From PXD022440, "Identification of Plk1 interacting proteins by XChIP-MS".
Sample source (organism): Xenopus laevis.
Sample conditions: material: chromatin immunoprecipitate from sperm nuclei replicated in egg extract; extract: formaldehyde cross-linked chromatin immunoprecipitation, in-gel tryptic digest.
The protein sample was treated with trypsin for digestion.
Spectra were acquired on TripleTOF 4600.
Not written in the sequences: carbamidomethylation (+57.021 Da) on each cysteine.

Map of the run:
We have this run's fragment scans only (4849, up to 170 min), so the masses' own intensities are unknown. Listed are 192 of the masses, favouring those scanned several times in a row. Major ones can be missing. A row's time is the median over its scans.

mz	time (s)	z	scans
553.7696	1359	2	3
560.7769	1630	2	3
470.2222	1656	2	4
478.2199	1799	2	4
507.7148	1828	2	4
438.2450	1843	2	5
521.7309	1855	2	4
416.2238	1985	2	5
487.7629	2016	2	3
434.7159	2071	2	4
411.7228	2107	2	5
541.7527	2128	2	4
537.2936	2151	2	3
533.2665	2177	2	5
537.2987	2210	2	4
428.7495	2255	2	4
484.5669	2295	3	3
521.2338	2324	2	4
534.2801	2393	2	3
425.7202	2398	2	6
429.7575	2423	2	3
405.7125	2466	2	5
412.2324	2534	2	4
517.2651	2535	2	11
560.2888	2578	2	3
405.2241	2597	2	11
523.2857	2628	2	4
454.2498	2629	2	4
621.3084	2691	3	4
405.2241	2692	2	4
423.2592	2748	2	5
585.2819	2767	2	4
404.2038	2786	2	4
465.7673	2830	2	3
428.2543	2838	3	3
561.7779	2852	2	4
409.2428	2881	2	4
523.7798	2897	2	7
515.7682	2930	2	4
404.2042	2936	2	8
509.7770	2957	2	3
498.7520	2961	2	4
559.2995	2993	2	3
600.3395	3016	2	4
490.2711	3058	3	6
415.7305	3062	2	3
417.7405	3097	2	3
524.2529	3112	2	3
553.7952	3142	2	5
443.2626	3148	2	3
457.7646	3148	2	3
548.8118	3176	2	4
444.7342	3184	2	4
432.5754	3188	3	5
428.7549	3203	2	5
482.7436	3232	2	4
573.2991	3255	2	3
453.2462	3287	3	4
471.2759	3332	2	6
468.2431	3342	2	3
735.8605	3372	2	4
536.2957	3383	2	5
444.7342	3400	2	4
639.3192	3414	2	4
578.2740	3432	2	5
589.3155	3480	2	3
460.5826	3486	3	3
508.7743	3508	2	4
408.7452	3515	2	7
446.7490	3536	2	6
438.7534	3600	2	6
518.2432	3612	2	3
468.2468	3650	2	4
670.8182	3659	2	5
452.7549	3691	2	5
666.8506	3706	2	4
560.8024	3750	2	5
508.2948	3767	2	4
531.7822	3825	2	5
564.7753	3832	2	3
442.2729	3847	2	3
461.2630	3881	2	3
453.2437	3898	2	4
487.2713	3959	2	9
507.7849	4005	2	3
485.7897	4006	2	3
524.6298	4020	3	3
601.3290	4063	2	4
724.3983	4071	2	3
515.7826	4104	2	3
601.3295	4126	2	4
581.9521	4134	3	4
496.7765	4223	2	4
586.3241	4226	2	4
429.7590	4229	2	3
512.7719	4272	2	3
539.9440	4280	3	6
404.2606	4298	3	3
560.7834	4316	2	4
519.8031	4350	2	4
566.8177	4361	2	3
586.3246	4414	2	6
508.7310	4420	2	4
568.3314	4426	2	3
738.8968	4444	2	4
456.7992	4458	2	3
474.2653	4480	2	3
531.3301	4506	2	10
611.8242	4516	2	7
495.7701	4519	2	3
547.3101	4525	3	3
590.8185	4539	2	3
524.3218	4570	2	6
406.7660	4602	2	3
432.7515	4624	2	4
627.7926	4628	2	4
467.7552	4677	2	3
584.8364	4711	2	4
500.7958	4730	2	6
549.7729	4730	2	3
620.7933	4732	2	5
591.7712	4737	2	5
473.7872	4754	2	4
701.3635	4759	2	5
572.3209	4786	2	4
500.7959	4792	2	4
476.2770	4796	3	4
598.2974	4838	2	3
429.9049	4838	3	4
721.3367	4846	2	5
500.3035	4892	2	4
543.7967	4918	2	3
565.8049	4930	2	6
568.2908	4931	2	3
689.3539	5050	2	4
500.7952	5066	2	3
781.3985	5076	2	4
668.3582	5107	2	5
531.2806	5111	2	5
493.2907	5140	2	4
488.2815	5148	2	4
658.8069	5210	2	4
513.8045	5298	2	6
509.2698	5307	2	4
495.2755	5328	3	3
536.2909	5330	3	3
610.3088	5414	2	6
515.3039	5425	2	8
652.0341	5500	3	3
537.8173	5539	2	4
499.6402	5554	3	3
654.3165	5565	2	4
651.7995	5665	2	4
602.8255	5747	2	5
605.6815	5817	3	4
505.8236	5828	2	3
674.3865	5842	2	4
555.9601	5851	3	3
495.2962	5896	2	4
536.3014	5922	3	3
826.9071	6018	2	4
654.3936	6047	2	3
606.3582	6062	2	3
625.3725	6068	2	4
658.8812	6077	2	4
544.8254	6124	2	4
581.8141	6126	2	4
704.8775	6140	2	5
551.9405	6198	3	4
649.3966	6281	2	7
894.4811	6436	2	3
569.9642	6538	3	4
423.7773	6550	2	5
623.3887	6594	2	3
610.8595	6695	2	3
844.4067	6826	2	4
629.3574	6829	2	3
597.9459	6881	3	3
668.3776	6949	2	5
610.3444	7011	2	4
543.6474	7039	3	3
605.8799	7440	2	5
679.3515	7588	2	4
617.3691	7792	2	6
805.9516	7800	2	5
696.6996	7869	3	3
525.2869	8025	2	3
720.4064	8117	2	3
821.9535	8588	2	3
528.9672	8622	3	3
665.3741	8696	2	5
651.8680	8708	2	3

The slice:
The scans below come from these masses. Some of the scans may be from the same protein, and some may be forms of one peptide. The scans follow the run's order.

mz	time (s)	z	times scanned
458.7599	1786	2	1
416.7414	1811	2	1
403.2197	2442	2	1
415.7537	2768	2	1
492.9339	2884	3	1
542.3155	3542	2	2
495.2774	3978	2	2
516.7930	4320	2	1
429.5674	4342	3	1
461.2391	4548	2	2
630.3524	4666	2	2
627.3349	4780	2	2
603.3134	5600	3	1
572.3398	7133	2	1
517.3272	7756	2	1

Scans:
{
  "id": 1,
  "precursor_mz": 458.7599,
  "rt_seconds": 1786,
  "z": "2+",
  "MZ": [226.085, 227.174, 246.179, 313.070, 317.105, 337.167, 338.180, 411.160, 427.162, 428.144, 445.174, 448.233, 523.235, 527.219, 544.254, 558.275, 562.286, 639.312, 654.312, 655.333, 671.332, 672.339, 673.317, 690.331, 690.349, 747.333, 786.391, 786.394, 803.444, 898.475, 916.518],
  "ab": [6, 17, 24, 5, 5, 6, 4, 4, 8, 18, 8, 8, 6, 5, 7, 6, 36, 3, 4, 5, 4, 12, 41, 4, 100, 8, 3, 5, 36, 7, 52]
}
Likeliest peptide: LLQNSDVK
Match confidence: 98%
From: Aminomethyltransferase (amt.L, Q0IH11)
Explained peaks: 227.174 (b2), 246.179 (y2), 317.105 (int NSD), 337.167 (y6-NH3++), 448.233 (y4), 562.286 (y5), 654.312 (b6-NH3), 671.332 (b6), 672.339 (y6-H2O), 673.317 (y6-NH3), 690.349 (y6), 786.394 (y7-NH3)

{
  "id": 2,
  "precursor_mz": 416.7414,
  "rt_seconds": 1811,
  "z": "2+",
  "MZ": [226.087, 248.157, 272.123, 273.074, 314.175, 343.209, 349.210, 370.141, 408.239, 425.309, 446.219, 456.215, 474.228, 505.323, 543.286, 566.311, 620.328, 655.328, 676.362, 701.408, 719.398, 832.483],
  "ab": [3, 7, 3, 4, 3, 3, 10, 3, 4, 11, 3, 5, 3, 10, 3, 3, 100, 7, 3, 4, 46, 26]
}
Likeliest peptide: IVDGVTTK
Match confidence: 95%
From: Aminomethyltransferase (amt.L, Q0IH11)
Explained peaks: 248.157 (y2), 272.123 (int VDG), 349.210 (y3), 620.328 (y6), 719.398 (y7), 832.483 (precursor)

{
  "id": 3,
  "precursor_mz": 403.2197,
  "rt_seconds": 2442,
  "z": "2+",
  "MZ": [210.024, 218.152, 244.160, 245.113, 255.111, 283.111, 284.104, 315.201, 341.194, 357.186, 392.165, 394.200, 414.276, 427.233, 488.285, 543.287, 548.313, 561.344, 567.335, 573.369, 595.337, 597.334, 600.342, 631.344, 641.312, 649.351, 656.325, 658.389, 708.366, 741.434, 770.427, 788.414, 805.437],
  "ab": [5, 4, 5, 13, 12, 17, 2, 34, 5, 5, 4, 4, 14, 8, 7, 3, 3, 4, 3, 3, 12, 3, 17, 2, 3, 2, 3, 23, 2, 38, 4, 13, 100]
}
Likeliest peptide: M[Oxidation]PFVPAK
Match confidence: 99%
From: Aminomethyltransferase (amt.L, Q0IH11)
Explained peaks: 218.152 (y2), 315.201 (y3), 392.165 (b3), 414.276 (y4), 427.233 (b4-CH4SO), 561.344 (y5), 641.312 (b6-H2O), 658.389 (y6), 805.437 (precursor)

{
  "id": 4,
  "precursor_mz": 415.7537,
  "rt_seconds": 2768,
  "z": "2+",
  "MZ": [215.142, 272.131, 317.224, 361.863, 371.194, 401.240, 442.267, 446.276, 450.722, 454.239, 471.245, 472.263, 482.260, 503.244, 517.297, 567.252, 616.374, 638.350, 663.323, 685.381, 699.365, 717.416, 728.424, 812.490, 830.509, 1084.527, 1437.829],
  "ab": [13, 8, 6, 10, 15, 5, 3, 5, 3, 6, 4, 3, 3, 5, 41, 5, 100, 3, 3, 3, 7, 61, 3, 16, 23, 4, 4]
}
Likeliest peptide: ITVAEAVK
Match confidence: 80%
From: ATPase family AAA domain-containing protein 3-A (atad3-a, Q58E76), if the peptide is right
Explained peaks: 215.142 (b2), 317.224 (y3), 371.194 (int VAEA), 517.297 (y5), 616.374 (y6), 717.416 (y7), 830.509 (precursor)

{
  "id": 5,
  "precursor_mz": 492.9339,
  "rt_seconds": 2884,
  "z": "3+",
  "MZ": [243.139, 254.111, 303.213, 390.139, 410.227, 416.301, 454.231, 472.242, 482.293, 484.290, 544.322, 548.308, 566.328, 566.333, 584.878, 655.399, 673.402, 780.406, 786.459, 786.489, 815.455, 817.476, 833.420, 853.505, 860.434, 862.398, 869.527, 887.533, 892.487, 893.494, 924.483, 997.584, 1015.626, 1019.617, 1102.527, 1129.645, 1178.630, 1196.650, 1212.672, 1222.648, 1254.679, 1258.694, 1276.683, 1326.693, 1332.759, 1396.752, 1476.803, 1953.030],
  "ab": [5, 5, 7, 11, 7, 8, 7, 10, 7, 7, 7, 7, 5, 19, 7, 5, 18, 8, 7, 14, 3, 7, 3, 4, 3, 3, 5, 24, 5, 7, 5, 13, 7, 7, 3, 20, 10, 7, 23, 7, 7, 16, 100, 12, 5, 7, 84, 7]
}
Likeliest peptide: SIM[Oxidation]NQTLEQIKR
Match confidence: 99%
From: Small ribosomal subunit protein uS7m (mrps7, Q6DDY9)
Explained peaks: 303.213 (y2), 416.301 (y3), 472.242 (int QTLE), 655.399 (y5-H2O), 673.402 (y5), 786.489 (y6), 869.527 (y7-H2O), 887.533 (y7), 997.584 (y8-H2O), 1129.645 (y9), 1212.672 (y10-CH4SO), 1276.683 (y10), 1476.803 (precursor)

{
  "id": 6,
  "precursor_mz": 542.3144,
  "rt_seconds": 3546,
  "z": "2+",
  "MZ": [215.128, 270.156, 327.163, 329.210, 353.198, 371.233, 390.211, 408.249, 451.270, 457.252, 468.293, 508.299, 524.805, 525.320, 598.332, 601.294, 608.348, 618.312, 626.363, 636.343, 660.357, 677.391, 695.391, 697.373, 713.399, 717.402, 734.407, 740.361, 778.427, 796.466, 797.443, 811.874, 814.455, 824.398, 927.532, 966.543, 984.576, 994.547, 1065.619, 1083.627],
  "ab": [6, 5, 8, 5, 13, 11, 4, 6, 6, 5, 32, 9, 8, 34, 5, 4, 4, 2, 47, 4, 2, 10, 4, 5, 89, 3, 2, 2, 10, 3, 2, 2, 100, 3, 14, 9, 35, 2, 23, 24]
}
Likeliest peptide: VGLTSTGPPVR
Match confidence: 99%
From: Aminomethyltransferase (amt.L, Q0IH11)
Explained peaks: 371.233 (b4), 451.270 (y4-NH3), 468.293 (y4), 508.299 (y5-NH3), 525.320 (y5), 598.332 (b7-H2O), 608.348 (y6-H2O), 626.363 (y6), 695.391 (y7-H2O), 713.399 (y7), 814.455 (y8), 927.532 (y9), 966.543 (y10-H2O), 1083.627 (precursor)

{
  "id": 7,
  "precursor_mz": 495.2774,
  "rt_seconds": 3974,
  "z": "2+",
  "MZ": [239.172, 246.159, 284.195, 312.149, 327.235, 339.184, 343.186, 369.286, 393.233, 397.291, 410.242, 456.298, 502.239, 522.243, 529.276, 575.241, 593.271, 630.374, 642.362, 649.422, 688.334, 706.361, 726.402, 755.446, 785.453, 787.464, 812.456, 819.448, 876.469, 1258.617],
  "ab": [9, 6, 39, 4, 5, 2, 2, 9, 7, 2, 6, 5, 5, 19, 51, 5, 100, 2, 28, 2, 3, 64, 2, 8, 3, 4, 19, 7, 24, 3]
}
Likeliest peptide: LGLIAEM[Oxidation]AR
Match confidence: 99%
From: Mitochondrial ribosomal protein S34 S homeolog (mrps34.S, Q7ZWW8)
Explained peaks: 246.159 (y2), 284.195 (b3), 397.291 (b4), 522.243 (y4), 529.276 (y5-CH4SO), 593.271 (y5), 642.362 (y6-CH4SO), 688.334 (y6-H2O), 706.361 (y6), 726.402 (b7-H2O), 755.446 (y7-CH4SO), 819.448 (y7), 876.469 (y8)

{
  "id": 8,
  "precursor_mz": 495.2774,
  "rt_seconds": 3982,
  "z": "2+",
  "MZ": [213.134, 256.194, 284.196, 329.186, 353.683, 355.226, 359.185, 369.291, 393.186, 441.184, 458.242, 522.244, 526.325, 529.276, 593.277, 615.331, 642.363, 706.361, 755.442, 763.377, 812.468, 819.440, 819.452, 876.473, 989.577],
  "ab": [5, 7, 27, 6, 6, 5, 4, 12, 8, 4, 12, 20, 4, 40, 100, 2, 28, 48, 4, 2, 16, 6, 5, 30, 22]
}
Same precursor as scan 7 and at about the same time. Shared peaks include scan 7's b3, y4, y5, y6, y7 and y8.
Likeliest peptide: LGLIAEM[Oxidation]AR
Match confidence: 99%
From: Mitochondrial ribosomal protein S34 S homeolog (mrps34.S, Q7ZWW8)
Explained peaks: 284.196 (b3), 353.683 (y6++), 393.186 (y3), 458.242 (y4-CH4SO), 522.244 (y4), 529.276 (y5-CH4SO), 593.277 (y5), 642.363 (y6-CH4SO), 706.361 (y6), 755.442 (y7-CH4SO), 812.468 (y8-CH4SO), 819.440 (y7), 876.473 (y8)

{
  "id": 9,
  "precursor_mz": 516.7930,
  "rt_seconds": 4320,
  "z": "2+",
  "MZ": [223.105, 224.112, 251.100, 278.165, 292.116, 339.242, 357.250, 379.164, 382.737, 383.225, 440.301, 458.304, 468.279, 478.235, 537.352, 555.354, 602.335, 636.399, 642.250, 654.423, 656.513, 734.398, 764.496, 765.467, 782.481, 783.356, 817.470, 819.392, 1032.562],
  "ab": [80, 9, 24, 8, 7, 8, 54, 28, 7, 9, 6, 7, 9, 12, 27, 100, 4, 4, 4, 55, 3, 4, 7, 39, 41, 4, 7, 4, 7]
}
Likeliest peptide: SYQVPTPLK
Match confidence: 99%
From: Small ribosomal subunit protein uS7m (mrps7, Q6DDY9)
Explained peaks: 223.105 (a2), 251.100 (b2), 339.242 (y3-H2O), 357.250 (y3), 379.164 (b3), 382.737 (y7-H2O++), 383.225 (y7-NH3++), 458.304 (y4), 478.235 (b4), 537.352 (y5-H2O), 555.354 (y5), 636.399 (y6-H2O), 654.423 (y6), 765.467 (y7-NH3), 782.481 (y7)

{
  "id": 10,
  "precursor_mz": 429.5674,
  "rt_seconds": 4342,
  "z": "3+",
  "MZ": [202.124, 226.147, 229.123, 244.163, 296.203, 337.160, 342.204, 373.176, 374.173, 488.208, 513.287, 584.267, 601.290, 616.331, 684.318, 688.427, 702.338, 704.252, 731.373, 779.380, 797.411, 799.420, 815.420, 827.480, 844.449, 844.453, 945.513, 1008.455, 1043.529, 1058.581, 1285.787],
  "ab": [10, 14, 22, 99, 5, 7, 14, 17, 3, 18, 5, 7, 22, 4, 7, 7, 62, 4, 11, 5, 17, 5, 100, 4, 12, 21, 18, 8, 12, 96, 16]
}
Likeliest peptide: DLLTLDEKDPK
Match confidence: 98%
From: Small ribosomal subunit protein uS4 (rps9, Q7ZYU4)
Explained peaks: 244.163 (y2), 342.204 (b3), 373.176 (int DEK), 616.331 (y5), 844.449 (y7), 1043.529 (b9), 1058.581 (y9)

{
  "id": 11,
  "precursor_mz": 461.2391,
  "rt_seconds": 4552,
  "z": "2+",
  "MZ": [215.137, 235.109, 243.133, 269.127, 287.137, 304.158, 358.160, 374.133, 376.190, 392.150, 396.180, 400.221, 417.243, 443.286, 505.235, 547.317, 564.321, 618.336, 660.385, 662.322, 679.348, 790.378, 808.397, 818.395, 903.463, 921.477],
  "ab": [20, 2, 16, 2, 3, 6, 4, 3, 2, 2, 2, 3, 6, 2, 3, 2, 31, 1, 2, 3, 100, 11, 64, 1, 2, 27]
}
Likeliest peptide: IEDFLER
Match confidence: 99%
From: Small ribosomal subunit protein uS4 (rps9, Q7ZYU4)
Explained peaks: 215.137 (a2), 243.133 (b2), 287.137 (y2-NH3), 304.158 (y2), 358.160 (b3), 374.133 (int EDF-H2O), 376.190 (int DFL), 392.150 (int EDF), 396.180 (y6-NH3++), 400.221 (y3-NH3), 417.243 (y3), 505.235 (b4), 564.321 (y4), 662.322 (y5-NH3), 679.348 (y5), 790.378 (y6-H2O), 808.397 (y6), 921.477 (precursor)

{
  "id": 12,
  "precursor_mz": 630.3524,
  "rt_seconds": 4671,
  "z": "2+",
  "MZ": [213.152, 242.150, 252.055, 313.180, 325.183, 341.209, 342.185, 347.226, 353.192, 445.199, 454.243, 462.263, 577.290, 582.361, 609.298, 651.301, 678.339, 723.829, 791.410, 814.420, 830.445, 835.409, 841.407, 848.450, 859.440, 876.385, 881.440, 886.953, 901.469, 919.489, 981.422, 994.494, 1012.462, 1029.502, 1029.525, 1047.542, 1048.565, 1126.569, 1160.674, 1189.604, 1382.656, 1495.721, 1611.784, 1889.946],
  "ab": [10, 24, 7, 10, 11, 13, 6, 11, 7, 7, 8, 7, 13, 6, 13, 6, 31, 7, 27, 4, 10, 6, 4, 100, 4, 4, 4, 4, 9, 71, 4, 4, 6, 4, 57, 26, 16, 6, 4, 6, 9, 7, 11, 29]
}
Likeliest peptide: VLQAGLTDDLSK
Match confidence: 99%
From: Aminomethyltransferase (amt.L, Q0IH11)
Explained peaks: 347.226 (y3), 445.199 (int LTDD), 462.263 (y4), 577.290 (y5), 582.361 (b6), 678.339 (y6), 791.410 (y7), 830.445 (y8-H2O), 848.450 (y8), 901.469 (y9-H2O), 919.489 (y9), 1029.525 (y10-H2O), 1047.542 (y10)

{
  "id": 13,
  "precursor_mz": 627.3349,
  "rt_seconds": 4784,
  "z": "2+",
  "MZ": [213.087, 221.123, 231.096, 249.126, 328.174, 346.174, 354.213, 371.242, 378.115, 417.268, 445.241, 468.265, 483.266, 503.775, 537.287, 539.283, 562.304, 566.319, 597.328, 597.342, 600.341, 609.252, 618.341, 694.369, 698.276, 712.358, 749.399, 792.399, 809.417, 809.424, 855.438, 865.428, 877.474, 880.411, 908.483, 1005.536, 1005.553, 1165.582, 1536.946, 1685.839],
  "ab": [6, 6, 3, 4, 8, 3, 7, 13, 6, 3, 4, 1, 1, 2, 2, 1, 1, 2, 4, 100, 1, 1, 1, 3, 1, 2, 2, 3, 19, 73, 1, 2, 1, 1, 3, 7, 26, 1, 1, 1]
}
Likeliest peptide: FTPVPDPEPVR
Match confidence: 99%
From: Mitochondrial ribosomal protein S34 S homeolog (mrps34.S, Q7ZWW8)
Explained peaks: 213.087 (int PD), 249.126 (b2), 346.174 (b3), 354.213 (y3-NH3), 371.242 (y3), 445.241 (b4), 597.342 (y5), 712.358 (y6), 792.399 (y7-NH3), 809.417 (y7), 908.483 (y8), 1005.536 (y9)

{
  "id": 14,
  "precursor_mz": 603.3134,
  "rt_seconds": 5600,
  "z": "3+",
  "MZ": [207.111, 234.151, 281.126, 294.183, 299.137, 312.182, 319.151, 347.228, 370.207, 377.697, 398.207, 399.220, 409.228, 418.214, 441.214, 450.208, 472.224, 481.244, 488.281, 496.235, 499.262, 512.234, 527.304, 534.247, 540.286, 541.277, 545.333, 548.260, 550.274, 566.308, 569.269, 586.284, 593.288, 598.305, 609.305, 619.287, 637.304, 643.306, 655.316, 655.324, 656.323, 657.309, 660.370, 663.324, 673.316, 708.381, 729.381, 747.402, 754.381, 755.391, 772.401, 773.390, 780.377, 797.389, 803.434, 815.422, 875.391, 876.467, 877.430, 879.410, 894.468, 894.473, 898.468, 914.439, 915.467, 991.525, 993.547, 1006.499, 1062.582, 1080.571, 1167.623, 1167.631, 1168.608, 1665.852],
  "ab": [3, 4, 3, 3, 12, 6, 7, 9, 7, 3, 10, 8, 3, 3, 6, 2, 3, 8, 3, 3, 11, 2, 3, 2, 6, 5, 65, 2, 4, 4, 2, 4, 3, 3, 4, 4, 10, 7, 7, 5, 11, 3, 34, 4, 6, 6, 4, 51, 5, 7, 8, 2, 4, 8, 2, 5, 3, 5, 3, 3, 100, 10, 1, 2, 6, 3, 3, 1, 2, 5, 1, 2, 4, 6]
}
Likeliest peptide: AAPSNVTSSVFSDPTISK
Match confidence: 90%
From: Small ribosomal subunit protein uS7m (mrps7, Q6DDY9)
Explained peaks: 234.151 (y2), 281.126 (int PSN-H2O), 299.137 (int PSN), 347.228 (y3), 398.207 (int PSNV), 441.214 (b5), 540.286 (b6), 545.333 (y5), 660.370 (y6), 729.381 (y7-H2O), 747.402 (y7), 797.389 (b9-H2O), 876.467 (y8-H2O), 877.430 (y8-NH3), 894.468 (y8), 993.547 (y9), 1080.571 (y10), 1665.852 (y16)

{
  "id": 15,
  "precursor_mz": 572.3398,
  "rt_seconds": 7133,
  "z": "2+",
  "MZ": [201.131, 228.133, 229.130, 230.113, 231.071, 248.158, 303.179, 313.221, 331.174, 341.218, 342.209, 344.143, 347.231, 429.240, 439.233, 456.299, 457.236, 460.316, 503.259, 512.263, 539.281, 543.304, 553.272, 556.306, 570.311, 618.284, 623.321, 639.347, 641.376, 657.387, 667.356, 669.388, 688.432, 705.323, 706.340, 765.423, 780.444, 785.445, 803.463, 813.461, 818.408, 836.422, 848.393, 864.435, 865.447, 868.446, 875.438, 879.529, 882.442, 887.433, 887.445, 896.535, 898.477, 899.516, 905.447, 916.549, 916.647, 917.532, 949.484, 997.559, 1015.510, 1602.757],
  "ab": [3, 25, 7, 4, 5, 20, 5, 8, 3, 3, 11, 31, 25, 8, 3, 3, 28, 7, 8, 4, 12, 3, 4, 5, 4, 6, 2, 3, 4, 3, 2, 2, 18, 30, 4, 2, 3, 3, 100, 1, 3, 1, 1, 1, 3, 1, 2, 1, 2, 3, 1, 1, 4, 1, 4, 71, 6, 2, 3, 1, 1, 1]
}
Likeliest peptide: GGIIDDLIVTK
Match confidence: 99%
From: Aminomethyltransferase (amt.L, Q0IH11)
Explained peaks: 228.133 (b3), 248.158 (y2), 341.218 (b4), 347.231 (y3), 457.236 (int IIDD), 460.316 (y4), 553.272 (b6-H2O), 688.432 (y6), 785.445 (y7-H2O), 803.463 (y7), 899.516 (y8-NH3), 916.549 (y8), 997.559 (b10)

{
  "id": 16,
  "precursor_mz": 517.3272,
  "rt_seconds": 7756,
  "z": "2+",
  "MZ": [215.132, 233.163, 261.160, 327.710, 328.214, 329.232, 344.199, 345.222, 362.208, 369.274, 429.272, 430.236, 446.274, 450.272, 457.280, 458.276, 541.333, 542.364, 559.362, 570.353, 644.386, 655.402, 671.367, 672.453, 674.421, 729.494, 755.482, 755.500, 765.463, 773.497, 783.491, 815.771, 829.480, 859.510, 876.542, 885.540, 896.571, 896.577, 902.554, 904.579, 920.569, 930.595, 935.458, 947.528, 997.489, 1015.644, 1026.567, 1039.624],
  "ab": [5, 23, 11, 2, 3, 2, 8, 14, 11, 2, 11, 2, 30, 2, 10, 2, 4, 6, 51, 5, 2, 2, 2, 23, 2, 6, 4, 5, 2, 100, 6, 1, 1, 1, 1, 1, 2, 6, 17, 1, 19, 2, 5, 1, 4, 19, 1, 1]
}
Likeliest peptide: LFTLLTGLR
Match confidence: 99%
From: Mitochondrial ribosomal protein S34 S homeolog (mrps34.S, Q7ZWW8)
Explained peaks: 215.132 (y4-NH3++), 233.163 (a2), 261.160 (b2), 328.214 (y6-NH3++), 344.199 (b3-H2O), 345.222 (y3), 362.208 (b3), 429.272 (int TLLT), 446.274 (y4), 457.280 (b4-H2O), 559.362 (y5), 655.402 (y6-NH3), 672.453 (y6), 755.482 (y7-H2O), 773.497 (y7), 902.554 (y8-H2O), 920.569 (y8)

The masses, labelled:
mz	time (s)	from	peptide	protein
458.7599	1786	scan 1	LLQNSDVK	amt.L
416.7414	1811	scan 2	IVDGVTTK	amt.L
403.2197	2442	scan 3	M[Oxidation]PFVPAK	amt.L
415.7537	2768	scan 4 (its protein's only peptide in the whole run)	ITVAEAVK (uncertain)	atad3-a, if the peptide is right (rests on one peptide)
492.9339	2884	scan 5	SIM[Oxidation]NQTLEQIKR	mrps7
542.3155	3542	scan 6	VGLTSTGPPVR	amt.L
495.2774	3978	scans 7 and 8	LGLIAEM[Oxidation]AR	mrps34.S
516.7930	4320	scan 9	SYQVPTPLK	mrps7
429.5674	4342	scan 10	DLLTLDEKDPK	rps9
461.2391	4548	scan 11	IEDFLER	rps9
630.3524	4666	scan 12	VLQAGLTDDLSK	amt.L
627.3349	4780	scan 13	FTPVPDPEPVR	mrps34.S
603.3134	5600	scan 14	AAPSNVTSSVFSDPTISK	mrps7
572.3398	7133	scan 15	GGIIDDLIVTK	amt.L
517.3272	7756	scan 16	LFTLLTGLR	mrps34.S

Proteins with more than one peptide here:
- Scans 1, 2, 3, 6, 12 and 15: 6 peptides of Aminomethyltransferase (amt.L, Q0IH11). These scans cover residues 125-135, 191-202, 248-255, 322-332 and 385-399 of its 404 residues.
- Scans 5, 9 and 14: 3 peptides of Small ribosomal subunit protein uS7m (mrps7, Q6DDY9). These scans cover residues 67-84, 100-111 and 158-166 of its 233 residues.
- Scans 7, 8, 13 and 16: 3 peptides of Mitochondrial ribosomal protein S34 S homeolog (mrps34.S, Q7ZWW8). These scans cover residues 7-15, 63-71 and 152-162 of its 215 residues.
- Scans 10 and 11: 2 peptides of Small ribosomal subunit protein uS4 (rps9, Q7ZYU4). These scans cover residues 59-69 and 102-108 of its 194 residues.